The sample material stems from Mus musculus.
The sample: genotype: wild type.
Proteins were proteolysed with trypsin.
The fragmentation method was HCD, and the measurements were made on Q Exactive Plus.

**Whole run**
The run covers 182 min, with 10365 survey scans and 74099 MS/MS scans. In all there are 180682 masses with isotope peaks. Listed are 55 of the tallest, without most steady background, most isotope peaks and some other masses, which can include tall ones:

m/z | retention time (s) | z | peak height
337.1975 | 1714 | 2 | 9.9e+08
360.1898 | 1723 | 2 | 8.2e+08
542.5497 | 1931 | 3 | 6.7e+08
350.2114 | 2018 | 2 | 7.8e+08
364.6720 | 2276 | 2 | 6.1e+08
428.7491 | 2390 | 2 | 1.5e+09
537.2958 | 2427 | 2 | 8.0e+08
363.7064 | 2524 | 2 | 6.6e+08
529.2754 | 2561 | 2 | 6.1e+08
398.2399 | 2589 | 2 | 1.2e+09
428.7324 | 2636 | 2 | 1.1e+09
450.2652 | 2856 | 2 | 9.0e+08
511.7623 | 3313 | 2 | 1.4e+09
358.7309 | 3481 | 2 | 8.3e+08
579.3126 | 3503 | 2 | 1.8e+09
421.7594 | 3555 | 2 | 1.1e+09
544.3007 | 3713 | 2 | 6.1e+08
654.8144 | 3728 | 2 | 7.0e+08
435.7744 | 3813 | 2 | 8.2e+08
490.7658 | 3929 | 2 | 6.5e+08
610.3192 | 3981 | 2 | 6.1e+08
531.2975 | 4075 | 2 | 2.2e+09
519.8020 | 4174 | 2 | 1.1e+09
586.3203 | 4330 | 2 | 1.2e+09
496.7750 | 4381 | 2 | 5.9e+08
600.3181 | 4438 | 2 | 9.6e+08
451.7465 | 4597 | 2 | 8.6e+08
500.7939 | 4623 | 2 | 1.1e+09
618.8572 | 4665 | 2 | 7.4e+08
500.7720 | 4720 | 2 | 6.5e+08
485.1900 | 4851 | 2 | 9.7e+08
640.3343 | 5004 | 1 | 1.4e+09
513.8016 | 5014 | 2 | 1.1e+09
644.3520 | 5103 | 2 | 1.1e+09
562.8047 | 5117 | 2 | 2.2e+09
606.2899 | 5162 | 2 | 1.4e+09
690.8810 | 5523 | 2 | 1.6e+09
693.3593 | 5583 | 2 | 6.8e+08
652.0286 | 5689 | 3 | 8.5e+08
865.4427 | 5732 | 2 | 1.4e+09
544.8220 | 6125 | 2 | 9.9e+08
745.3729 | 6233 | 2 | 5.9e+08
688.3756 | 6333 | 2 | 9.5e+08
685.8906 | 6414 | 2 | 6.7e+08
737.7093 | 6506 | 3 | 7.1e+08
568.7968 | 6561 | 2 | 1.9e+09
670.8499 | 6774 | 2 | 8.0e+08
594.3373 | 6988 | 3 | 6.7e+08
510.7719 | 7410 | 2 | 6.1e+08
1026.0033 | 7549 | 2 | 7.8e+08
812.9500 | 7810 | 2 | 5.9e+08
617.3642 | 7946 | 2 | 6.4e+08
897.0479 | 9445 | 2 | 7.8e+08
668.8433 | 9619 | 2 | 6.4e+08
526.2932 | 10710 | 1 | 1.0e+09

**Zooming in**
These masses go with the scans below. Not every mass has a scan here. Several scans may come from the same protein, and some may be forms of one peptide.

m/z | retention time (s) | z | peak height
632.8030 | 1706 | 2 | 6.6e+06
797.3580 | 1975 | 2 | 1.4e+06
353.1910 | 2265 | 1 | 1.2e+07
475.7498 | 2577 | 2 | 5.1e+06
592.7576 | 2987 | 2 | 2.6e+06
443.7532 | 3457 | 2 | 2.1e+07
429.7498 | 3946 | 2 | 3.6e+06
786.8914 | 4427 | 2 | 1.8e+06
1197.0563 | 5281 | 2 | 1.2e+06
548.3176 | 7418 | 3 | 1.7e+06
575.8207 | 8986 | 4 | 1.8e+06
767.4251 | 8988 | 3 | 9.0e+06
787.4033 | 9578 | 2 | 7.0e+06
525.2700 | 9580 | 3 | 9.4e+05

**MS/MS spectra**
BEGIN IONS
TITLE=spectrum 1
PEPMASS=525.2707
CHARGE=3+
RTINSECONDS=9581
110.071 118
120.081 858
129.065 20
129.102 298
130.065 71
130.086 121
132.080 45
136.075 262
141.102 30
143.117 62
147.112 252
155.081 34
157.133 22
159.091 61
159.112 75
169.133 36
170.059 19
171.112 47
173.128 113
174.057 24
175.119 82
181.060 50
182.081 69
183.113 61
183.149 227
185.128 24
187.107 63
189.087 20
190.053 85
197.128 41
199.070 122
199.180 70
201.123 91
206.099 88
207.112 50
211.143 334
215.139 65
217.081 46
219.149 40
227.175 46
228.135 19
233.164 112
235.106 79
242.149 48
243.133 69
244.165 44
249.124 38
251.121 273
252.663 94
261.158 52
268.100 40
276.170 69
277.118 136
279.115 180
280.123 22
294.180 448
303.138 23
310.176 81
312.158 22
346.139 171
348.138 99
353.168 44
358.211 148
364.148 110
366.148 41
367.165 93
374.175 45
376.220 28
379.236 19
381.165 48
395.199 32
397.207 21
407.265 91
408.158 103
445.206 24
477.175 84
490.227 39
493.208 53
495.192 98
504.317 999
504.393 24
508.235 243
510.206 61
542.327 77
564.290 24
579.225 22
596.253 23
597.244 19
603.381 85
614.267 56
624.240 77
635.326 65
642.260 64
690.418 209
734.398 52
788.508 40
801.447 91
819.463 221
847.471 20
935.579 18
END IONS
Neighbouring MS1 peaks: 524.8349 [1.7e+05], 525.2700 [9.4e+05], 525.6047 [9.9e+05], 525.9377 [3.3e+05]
Peak annotations:
| m/z | ion |
|---|---|
| 120.081 | F immonium |
| 129.102 | y1-H2O |
| 130.086 | y1-NH3 |
| 147.112 | y1 |
| 159.112 | int SV-CO |
| 169.133 | int VP-CO |
| 183.149 | int PL-CO |
| 187.107 | int SV |
| 189.087 | int ES-CO |
| 197.128 | int VP |
| 199.070 | int ES-H2O |
| 207.112 | int SF-CO |
| 211.143 | int PL |
| 215.139 | int IE-CO |
| 217.081 | int ES |
| 233.164 | int FI-CO |
| 235.106 | int SF |
| 243.133 | int IE |
| 249.124 | int FE-CO |
| 251.121 | a2 |
| 252.663 | y4 2+ |
| 261.158 | int FI |
| 276.170 | y2-H2O |
| 277.118 | int FE |
| 279.115 | b2 |
| 294.180 | y2 |
| 346.139 | int FES-H2O |
| 358.211 | int PLF |
| 364.148 | int FES |
| 407.265 | y3 |
| 408.158 | b3 |
| 477.175 | b4-H2O |
| 495.192 | b4 |
| 504.317 | y4 |
| 603.381 | y5 |
| 614.267 | a5 |
| 642.260 | b5 |
| 690.418 | y6 |
| 801.447 | y7-H2O |
| 819.463 | y7 |
Putative IDs:
1) MFESFIESVPLFK	99%
Source protein: cAMP-dependent protein kinase type II-alpha regulatory subunit (Prkar2a, Q8K1M3)

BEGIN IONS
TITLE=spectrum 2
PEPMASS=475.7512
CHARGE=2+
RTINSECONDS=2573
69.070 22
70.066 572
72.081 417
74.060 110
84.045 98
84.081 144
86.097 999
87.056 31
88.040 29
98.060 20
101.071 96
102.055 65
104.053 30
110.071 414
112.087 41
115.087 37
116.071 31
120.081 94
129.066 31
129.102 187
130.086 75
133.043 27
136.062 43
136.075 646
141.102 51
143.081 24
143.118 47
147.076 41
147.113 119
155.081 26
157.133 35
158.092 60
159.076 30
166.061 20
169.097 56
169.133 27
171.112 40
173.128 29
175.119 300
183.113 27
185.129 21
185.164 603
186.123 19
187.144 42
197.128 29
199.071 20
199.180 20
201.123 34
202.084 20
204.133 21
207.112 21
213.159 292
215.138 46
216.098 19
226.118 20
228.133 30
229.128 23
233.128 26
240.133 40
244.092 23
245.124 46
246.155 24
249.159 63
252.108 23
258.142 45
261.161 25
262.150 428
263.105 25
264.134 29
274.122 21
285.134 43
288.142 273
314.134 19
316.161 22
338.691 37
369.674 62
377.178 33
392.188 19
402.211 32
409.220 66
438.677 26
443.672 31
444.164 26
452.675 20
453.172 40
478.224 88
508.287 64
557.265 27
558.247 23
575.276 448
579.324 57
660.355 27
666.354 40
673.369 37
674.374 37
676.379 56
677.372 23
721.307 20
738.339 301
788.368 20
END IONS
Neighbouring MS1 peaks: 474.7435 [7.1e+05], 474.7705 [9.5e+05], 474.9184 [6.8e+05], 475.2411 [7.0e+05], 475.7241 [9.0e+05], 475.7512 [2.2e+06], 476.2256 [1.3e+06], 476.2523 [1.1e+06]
Peak annotations:
| m/z | ion |
|---|---|
| 70.066 | P immonium |
| 72.081 | V immonium |
| 74.060 | T immonium |
| 86.097 | L/I immonium |
| 88.040 | D immonium |
| 112.087 | R-NH3 immonium |
| 136.075 | Y immonium |
| 158.092 | y1-NH3 |
| 175.119 | y1 |
| 185.164 | a2 |
| 213.159 | b2 |
| 245.124 | y2-NH3 |
| 262.150 | y2 |
| 288.142 | y5 2+ |
| 314.134 | int PTD |
| 369.674 | y6 2+ |
| 377.178 | y3 |
| 478.224 | y4 |
| 557.265 | y5-H2O |
| 558.247 | y5-NH3 |
| 575.276 | y5 |
| 721.307 | y6-NH3 |
| 738.339 | y6 |
Putative IDs:
1) VIYPTDSR	99%
Source protein: Choline transporter-like protein 2 (Slc44a2, Q8BY89)

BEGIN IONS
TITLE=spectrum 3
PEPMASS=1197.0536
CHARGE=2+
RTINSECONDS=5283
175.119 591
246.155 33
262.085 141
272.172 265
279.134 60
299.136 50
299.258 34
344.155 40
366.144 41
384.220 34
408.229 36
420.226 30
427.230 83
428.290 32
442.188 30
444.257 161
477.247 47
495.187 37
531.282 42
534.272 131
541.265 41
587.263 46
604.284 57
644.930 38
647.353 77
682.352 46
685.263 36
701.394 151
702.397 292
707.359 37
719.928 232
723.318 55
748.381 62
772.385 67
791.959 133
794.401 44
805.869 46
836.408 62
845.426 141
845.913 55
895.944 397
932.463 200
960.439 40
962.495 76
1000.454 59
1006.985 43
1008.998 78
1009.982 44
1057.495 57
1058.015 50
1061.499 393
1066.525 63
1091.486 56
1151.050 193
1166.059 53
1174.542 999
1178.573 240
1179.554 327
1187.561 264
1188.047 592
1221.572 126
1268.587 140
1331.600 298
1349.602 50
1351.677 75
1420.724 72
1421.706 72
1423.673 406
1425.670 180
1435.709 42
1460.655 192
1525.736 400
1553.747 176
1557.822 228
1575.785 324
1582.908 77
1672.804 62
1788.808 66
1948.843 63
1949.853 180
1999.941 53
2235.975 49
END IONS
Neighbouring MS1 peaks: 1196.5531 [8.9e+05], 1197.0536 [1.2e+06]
Peak annotations:
| m/z | ion |
|---|---|
| 175.119 | y1 |
| 246.155 | y2 |
| 262.085 | b2 |
| 427.230 | y4-NH3 |
| 444.257 | y4 |
| 587.263 | y5-NH3 |
| 604.284 | y5 |
| 685.263 | b6-H2O |
| 836.408 | y14-H2O 2+ |
| 845.426 | y7 |
| 895.944 | y15 2+ |
| 932.463 | y8 |
| 1008.998 | y17 2+ |
| 1057.495 | y18-NH3 2+ |
| 1061.499 | y9 |
| 1188.047 | precursor-NH3 2+ |
| 1331.600 | b11 |
| 1460.655 | b12 |
| 1525.736 | y13-NH3 |
| 1672.804 | y14-NH3 |
| 1788.808 | b15 |
| 1948.843 | b16 |
| 1949.853 | b16 isotope |
| 1999.941 | y17-NH3 |
Putative IDs:
1) TC[Carbamidomethyl]NPETFPLRN[Deamidated]ESLQC[Carbamidomethyl]PTAR via the M+1 peak	85%
2) something unlisted	15%
Source protein: Choline transporter-like protein 2 (Slc44a2, Q8BY89)

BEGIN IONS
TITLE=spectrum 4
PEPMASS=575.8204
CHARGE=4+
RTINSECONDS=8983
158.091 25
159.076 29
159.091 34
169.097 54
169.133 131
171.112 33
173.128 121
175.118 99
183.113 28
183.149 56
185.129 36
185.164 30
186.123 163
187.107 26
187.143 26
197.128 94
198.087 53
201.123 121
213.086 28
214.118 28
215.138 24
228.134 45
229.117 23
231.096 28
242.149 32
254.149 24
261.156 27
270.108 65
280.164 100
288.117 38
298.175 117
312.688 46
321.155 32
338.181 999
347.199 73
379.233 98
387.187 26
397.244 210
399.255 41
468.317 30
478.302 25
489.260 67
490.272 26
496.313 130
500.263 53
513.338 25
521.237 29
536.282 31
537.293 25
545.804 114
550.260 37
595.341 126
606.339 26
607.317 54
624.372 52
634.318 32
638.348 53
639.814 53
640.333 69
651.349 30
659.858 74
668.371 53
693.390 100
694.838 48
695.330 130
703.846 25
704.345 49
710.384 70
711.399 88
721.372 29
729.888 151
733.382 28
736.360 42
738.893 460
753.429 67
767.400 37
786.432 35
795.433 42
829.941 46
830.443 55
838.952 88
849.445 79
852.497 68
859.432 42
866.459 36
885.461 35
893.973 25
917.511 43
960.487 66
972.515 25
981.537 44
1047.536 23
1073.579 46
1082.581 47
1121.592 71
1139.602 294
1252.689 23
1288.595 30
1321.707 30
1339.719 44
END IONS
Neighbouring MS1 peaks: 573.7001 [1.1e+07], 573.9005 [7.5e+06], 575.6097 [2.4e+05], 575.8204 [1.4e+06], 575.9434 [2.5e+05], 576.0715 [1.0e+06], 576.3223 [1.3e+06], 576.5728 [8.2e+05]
Peak annotations:
| m/z | ion |
|---|---|
| 158.091 | y1-NH3 |
| 159.076 | int GT |
| 169.133 | a2 |
| 171.112 | int IG |
| 173.128 | int VT-CO |
| 175.118 | y1 |
| 183.113 | int VT-H2O |
| 187.143 | int TL-CO |
| 197.128 | b2 |
| 201.123 | int VT |
| 213.086 | int PD |
| 215.138 | int TL |
| 228.134 | int VQ |
| 229.117 | int EV |
| 231.096 | int TE |
| 270.108 | int GTE-H2O |
| 280.164 | b3-H2O |
| 288.117 | int GTE |
| 298.175 | b3 |
| 321.155 | y2-NH3 |
| 338.181 | y2 |
| 379.233 | b4-H2O |
| 387.187 | int GTEV |
| 397.244 | b4 |
| 468.317 | a5 |
| 478.302 | b5-H2O |
| 489.260 | y8 2+ |
| 496.313 | b5 |
| 537.293 | y9-NH3 2+ |
| 545.804 | y9 2+ |
| 550.260 | y4 |
| 595.341 | y10 2+ |
| 624.372 | b6 |
| 651.349 | y11-NH3 2+ |
| 659.858 | y11 2+ |
| 668.371 | y18 3+ |
| 693.390 | b7-H2O |
| 710.384 | y12 2+ |
| 711.399 | b7 |
| 729.888 | y13-H2O 2+ |
| 738.893 | y13 2+ |
| 786.432 | y14-H2O 2+ |
| 795.433 | y14 2+ |
| 829.941 | y15-H2O 2+ |
| 830.443 | y15-NH3 2+ |
| 838.952 | y15 2+ |
| 893.973 | y16-H2O 2+ |
| 960.487 | y8-NH3 |
| 1073.579 | y9-NH3 |
Putative IDs:
1) PVTVVQSIGTEVIGTLRPDYR	99%
Source protein: Hepatic and glial cell adhesion molecule (Hepacam, Q640R3)

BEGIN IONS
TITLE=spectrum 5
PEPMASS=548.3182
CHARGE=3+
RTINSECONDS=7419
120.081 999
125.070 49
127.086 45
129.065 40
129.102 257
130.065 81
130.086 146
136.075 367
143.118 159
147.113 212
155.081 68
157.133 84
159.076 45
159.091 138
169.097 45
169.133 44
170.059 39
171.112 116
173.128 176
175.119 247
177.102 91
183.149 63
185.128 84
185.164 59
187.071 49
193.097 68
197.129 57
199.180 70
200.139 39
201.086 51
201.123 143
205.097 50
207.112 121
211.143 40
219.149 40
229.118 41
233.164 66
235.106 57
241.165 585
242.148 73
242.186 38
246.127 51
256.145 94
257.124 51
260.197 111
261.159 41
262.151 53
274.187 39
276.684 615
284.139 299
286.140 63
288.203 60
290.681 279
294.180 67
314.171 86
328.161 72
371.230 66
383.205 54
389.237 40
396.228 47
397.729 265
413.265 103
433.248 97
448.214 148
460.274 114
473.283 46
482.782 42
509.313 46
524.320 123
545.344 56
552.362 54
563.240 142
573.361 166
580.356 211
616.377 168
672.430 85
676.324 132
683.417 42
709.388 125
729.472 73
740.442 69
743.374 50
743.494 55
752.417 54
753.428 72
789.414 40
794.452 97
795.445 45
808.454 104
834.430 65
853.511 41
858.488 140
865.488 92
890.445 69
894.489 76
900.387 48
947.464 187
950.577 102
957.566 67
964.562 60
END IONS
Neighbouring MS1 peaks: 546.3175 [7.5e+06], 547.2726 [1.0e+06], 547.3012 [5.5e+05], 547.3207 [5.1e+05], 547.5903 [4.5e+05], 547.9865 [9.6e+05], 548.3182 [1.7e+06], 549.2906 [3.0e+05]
Peak annotations:
| m/z | ion |
|---|---|
| 129.065 | b2 |
| 175.119 | y1 |
| 257.124 | b3 |
| 328.161 | b4 |
| 473.283 | y4 |
| 524.320 | y10 2+ |
| 683.417 | y6 |
| 740.442 | y7 |
| 789.414 | b9 |
| 853.511 | y8 |
| 950.577 | y9 |
Putative IDs:
1) AGQAIPGPPLGPILGQR via the M+1 peak	90%
Source protein: Large ribosomal subunit protein uL11m (Mrpl11, Q9CQF0)

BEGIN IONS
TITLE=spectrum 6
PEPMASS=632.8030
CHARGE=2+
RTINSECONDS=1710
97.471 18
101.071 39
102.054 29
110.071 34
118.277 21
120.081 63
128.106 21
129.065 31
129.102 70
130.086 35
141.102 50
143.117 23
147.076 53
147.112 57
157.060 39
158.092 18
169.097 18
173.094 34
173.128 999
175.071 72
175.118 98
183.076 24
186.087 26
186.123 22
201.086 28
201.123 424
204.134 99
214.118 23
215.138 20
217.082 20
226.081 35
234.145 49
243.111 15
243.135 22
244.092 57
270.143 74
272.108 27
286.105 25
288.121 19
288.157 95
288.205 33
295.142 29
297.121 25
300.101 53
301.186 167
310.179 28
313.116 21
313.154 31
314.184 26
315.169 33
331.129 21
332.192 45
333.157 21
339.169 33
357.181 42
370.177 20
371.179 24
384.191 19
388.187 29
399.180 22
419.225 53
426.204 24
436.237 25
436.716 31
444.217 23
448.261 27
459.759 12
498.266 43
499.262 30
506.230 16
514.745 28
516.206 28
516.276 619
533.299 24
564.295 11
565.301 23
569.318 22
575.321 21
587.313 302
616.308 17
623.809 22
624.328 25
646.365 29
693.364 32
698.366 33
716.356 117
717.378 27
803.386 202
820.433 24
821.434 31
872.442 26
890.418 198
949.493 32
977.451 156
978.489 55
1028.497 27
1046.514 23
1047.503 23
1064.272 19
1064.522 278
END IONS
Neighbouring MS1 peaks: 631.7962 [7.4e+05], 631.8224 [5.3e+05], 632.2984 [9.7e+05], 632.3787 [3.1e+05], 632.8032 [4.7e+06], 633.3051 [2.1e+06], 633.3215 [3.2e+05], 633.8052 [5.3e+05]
Peak annotations:
| m/z | ion |
|---|---|
| 101.071 | Q immonium |
| 102.054 | E immonium |
| 129.102 | y1-H2O |
| 130.086 | y1-NH3 |
| 141.102 | int AP-CO |
| 147.076 | int SS-CO |
| 147.112 | y1 |
| 157.060 | int SS-H2O |
| 158.092 | int QG-CO |
| 169.097 | int AP |
| 173.128 | a2 |
| 175.071 | int SS |
| 183.076 | int EA-H2O |
| 186.087 | int QG |
| 186.123 | y2-H2O |
| 201.086 | int EA |
| 201.123 | b2 |
| 204.134 | y2 |
| 217.082 | int SE |
| 270.143 | b3-H2O |
| 288.157 | b3 |
| 314.184 | y3-H2O |
| 315.169 | y3-NH3 |
| 332.192 | y3 |
| 419.225 | y4 |
| 498.266 | y5-H2O |
| 516.276 | y5 |
| 587.313 | y6 |
| 716.356 | y7 |
| 803.386 | y8 |
| 890.418 | y9 |
| 977.451 | y10 |
Putative IDs:
1) SLSSSSEAPSQGK	99%
Source protein: Enoyl-CoA delta isomerase 2 (Eci2, Q9WUR2) (or a close relative)

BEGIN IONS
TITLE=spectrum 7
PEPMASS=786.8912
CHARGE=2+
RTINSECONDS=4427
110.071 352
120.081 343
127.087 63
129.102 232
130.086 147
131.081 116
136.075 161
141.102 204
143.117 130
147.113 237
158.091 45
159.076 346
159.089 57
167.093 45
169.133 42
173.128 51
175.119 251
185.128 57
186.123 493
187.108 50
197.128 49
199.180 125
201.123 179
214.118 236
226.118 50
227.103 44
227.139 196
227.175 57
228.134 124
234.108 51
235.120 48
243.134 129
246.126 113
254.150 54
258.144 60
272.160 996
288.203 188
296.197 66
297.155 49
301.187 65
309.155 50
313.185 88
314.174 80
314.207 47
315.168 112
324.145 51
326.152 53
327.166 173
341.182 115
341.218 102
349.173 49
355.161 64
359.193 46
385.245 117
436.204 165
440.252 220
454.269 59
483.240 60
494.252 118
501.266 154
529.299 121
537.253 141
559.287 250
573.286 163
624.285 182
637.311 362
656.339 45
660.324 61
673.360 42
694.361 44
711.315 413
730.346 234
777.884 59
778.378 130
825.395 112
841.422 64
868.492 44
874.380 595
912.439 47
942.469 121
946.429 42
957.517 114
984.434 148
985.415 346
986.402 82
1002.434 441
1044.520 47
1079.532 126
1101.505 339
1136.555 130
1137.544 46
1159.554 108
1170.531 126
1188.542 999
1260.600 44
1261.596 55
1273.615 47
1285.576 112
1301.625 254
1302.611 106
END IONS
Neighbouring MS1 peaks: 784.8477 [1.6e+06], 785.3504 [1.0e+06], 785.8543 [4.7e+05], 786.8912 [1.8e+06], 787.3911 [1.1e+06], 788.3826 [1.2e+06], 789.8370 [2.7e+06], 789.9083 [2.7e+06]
Peak annotations:
| m/z | ion |
|---|---|
| 129.102 | y1-H2O |
| 130.086 | y1-NH3 |
| 131.081 | a2 |
| 136.075 | Y immonium |
| 147.113 | y1 |
| 159.076 | b2 |
| 173.128 | int LS-CO |
| 185.128 | int AL |
| 187.108 | int SV |
| 199.180 | int LL-CO |
| 201.123 | int LS |
| 227.175 | int LL |
| 228.134 | int VQ |
| 254.150 | b3-H2O |
| 272.160 | b3 |
| 296.197 | int LLS-H2O |
| 297.155 | int SVQ-H2O |
| 314.207 | int LLS |
| 315.168 | int SVQ |
| 349.173 | y3 |
| 385.245 | b4 |
| 436.204 | y4 |
| 454.269 | b5-H2O |
| 537.253 | y5 |
| 624.285 | y6 |
| 711.315 | y7 |
| 777.884 | precursor-H2O 2+ |
| 778.378 | precursor-NH3 2+ |
| 874.380 | y8 |
| 984.434 | y9-H2O |
| 985.415 | y9-NH3 |
| 1002.434 | y9 |
| 1101.505 | y10 |
| 1170.531 | y11-H2O |
| 1188.542 | y11 |
| 1301.625 | y12 |
Putative IDs:
1) SALLSVQYSSTSSDK	99%
Source protein: Hepatic and glial cell adhesion molecule (Hepacam, Q640R3)

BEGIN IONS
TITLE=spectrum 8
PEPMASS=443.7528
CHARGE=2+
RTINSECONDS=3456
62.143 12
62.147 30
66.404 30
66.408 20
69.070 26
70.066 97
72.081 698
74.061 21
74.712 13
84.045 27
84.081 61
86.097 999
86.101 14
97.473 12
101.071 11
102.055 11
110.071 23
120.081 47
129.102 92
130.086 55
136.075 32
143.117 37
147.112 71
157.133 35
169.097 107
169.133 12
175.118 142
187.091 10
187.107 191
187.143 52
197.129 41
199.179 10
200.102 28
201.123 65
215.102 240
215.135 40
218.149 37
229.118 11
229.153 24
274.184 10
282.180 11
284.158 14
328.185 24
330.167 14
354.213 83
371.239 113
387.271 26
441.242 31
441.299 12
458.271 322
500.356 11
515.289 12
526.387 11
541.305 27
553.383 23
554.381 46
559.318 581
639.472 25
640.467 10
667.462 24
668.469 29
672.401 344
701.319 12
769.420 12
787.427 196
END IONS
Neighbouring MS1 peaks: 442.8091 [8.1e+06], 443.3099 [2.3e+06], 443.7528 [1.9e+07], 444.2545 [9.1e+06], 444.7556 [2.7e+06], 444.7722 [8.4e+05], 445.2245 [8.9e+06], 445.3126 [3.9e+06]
Peak annotations:
| m/z | ion |
|---|---|
| 70.066 | P immonium |
| 72.081 | V immonium |
| 74.061 | T immonium |
| 86.097 | L/I immonium |
| 169.133 | int PV-CO |
| 175.118 | y1 |
| 187.107 | a2 |
| 197.129 | int PV |
| 215.102 | b2 |
| 284.158 | int PVS |
| 328.185 | b3 |
| 441.242 | y4-NH3 |
| 458.271 | y4 |
| 541.305 | y5-H2O |
| 559.318 | y5 |
| 672.401 | y6 |
Putative IDs:
1) DVLTPVSR	45%
2) DVIVNQAK	10%
3) something unlisted	45%
The fragments do not clearly separate these candidates.
Source protein: Alpha-ketoglutarate-dependent dioxygenase FTO (Fto, Q8BGW1), if the peptide is right

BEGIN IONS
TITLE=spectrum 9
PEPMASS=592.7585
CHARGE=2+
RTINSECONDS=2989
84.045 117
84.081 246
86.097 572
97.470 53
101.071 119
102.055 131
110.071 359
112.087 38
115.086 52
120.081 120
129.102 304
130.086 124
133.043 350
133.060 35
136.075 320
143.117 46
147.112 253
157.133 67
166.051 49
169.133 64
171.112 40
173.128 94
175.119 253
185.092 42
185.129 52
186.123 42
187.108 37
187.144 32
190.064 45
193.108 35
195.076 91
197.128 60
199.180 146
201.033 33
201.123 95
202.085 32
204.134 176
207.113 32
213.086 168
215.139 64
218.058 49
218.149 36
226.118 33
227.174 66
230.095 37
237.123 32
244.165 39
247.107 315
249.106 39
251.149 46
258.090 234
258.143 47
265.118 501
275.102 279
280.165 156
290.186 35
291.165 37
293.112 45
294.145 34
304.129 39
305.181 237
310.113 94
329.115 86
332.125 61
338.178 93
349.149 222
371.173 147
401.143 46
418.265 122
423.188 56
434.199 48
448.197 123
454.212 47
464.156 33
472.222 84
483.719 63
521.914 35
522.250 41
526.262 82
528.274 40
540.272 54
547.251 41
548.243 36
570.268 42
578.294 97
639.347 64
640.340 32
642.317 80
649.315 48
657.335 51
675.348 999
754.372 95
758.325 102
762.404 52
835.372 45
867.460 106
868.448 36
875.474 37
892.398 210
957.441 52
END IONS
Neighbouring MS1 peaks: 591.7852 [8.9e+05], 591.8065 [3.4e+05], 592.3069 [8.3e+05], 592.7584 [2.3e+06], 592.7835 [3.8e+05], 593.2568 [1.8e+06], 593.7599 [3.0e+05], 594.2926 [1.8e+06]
Peak annotations:
| m/z | ion |
|---|---|
| 84.045 | E-H2O immonium |
| 84.081 | K-NH3 immonium |
| 86.097 | L/I immonium |
| 102.055 | a1 |
| 129.102 | y1-H2O |
| 130.086 | y1-NH3 |
| 133.043 | C(cam) immonium |
| 136.075 | Y immonium |
| 147.112 | y1 |
| 186.123 | y2-H2O |
| 187.108 | y2-NH3 |
| 204.134 | y2 |
| 265.118 | a2 |
| 275.102 | b2-H2O |
| 293.112 | b2 |
| 305.181 | y3 |
| 332.125 | b3-H2O |
| 338.178 | y6 2+ |
| 371.173 | int PC[Carbamidomethyl]I |
| 418.265 | y4 |
| 472.222 | int PC[Carbamidomethyl]IT |
| 578.294 | y5 |
| 657.335 | y6-H2O |
| 675.348 | y6 |
| 835.372 | y7 |
| 892.398 | y8 |
Putative IDs:
1) EYGC[Carbamidomethyl]PC[Carbamidomethyl]ITGK	99%
Source protein: Elongation factor G, mitochondrial (Gfm1, Q8K0D5)

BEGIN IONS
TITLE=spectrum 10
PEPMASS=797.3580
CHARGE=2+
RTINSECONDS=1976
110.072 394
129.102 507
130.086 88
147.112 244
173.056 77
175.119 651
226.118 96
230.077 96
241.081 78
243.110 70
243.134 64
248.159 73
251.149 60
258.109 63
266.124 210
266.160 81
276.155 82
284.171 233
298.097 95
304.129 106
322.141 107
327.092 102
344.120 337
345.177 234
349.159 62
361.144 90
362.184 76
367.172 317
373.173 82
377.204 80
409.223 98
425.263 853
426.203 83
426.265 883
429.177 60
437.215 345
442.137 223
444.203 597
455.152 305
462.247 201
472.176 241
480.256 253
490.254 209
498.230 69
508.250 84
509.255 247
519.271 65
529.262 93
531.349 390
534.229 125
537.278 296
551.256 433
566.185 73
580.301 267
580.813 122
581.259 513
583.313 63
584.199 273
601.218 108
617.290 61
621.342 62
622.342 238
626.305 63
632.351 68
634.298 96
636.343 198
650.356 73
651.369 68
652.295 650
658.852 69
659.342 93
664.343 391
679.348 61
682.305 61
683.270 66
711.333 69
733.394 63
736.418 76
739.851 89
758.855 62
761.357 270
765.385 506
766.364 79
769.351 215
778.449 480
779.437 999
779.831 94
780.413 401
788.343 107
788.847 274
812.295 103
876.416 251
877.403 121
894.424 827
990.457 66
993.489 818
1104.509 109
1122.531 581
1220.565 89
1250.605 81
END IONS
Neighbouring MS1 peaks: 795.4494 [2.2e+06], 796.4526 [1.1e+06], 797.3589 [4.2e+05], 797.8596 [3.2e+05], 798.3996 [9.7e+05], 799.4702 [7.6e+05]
Peak annotations:
| m/z | ion |
|---|---|
| 110.072 | H immonium |
| 129.102 | y1-H2O |
| 130.086 | y1-NH3 |
| 147.112 | y1 |
| 173.056 | b2 |
| 230.077 | b3 |
| 266.160 | y2-H2O |
| 284.171 | y2 |
| 327.092 | b4-NH3 |
| 344.120 | b4 |
| 444.203 | y3 |
| 455.152 | b5-NH3 |
| 472.176 | b5 |
| 581.259 | y4 |
| 584.199 | b6-NH3 |
| 601.218 | b6 |
| 617.290 | y10-NH3 2+ |
| 652.295 | y5 |
| 683.270 | b7-NH3 |
| 711.333 | y12 2+ |
| 739.851 | y13 2+ |
| 765.385 | y6 |
| 788.343 | precursor-H2O 2+ |
| 788.847 | precursor-NH3 2+ |
| 812.295 | b8-NH3 |
| 876.416 | y7-H2O |
| 877.403 | y7-NH3 |
| 894.424 | y7 |
| 993.489 | y8 |
| 1104.509 | y9-H2O |
| 1122.531 | y9 |
| 1250.605 | y10 |
Putative IDs:
1) N[Deamidated]GGNQEVEIAHC[Carbamidomethyl]HK	98%
Source protein: cAMP-dependent protein kinase type II-alpha regulatory subunit (Prkar2a, Q8K1M3)

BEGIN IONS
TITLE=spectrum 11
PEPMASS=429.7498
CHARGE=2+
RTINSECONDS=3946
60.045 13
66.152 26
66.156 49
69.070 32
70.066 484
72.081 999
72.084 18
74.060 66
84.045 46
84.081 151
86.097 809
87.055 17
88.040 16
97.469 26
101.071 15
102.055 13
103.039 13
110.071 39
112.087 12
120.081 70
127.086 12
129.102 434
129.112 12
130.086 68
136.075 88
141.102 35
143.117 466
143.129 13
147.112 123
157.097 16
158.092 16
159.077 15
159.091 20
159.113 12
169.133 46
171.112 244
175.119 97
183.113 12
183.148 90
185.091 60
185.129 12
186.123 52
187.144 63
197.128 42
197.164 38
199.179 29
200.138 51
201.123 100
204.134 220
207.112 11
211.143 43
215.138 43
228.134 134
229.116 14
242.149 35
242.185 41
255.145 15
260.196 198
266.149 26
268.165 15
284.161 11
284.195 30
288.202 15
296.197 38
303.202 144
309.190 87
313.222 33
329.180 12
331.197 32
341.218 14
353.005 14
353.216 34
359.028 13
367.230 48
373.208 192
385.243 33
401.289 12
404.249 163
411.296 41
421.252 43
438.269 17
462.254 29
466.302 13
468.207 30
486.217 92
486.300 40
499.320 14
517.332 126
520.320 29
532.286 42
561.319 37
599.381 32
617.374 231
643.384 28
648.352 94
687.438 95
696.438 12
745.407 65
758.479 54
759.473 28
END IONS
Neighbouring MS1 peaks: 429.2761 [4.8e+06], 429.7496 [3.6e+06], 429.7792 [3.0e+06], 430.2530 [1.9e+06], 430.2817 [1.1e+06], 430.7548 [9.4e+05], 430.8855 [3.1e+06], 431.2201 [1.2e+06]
Peak annotations:
| m/z | ion |
|---|---|
| 60.045 | S immonium |
| 70.066 | P immonium |
| 72.081 | V immonium |
| 84.081 | K-NH3 immonium |
| 86.097 | L/I immonium |
| 88.040 | D immonium |
| 129.102 | y1-H2O |
| 130.086 | y1-NH3 |
| 147.112 | y1 |
| 183.148 | a2 |
| 211.143 | b2 |
| 242.185 | y2-H2O |
| 260.196 | y2 |
| 266.149 | int PSV-H2O |
| 284.161 | int PSV |
| 373.208 | y7 2+ |
| 462.254 | y4 |
| 486.217 | int PSVSD |
| 561.319 | y5 |
| 648.352 | y6 |
| 745.407 | y7 |
Putative IDs:
1) IPSVSDLK	99%
Source protein: Elongation factor G, mitochondrial (Gfm1, Q8K0D5)

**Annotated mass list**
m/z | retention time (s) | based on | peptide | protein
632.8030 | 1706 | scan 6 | SLSSSSEAPSQGK | Eci2 (or a close relative)
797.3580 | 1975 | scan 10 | N[Deamidated]GGNQEVEIAHC[Carbamidomethyl]HK | Prkar2a
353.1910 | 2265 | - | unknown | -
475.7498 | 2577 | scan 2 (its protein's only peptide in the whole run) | VIYPTDSR | Slc44a2 (rests on one peptide)
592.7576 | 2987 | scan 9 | EYGC[Carbamidomethyl]PC[Carbamidomethyl]ITGK | Gfm1
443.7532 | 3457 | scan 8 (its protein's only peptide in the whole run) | DVLTPVSR (only a guess) | Fto, if the peptide is right (rests on one peptide)
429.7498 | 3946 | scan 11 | IPSVSDLK | Gfm1
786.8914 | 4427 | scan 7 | SALLSVQYSSTSSDK | Hepacam
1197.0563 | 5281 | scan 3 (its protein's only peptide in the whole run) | TC[Carbamidomethyl]NPETFPLRN[Deamidated]ESLQC[Carbamidomethyl]PTAR via the M+1 peak | Slc44a2 (rests on one peptide)
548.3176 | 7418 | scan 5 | AGQAIPGPPLGPILGQR via the M+1 peak | Mrpl11
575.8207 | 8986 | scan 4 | PVTVVQSIGTEVIGTLRPDYR | Hepacam
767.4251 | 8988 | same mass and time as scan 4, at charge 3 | PVTVVQSIGTEVIGTLRPDYR | Hepacam
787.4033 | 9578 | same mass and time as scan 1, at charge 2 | MFESFIESVPLFK | Prkar2a
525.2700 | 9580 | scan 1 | MFESFIESVPLFK | Prkar2a

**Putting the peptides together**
- Scans 1 and 10: 2 peptides of cAMP-dependent protein kinase type II-alpha regulatory subunit (Prkar2a, Q8K1M3). These scans cover residues 249-261 and 317-330 of its 402 residues.
- Scans 2 and 3: 2 peptides of Choline transporter-like protein 2 (Slc44a2, Q8BY89). These scans cover residues 63-70 and 407-426 of its 706 residues.
- Scans 4 and 7: 2 peptides of Hepatic and glial cell adhesion molecule (Hepacam, Q640R3). These scans cover residues 50-64 and 76-96 of its 418 residues.
- Scans 9 and 11: 2 peptides of Elongation factor G, mitochondrial (Gfm1, Q8K0D5). These scans cover residues 274-281 and 511-520 of its 751 residues.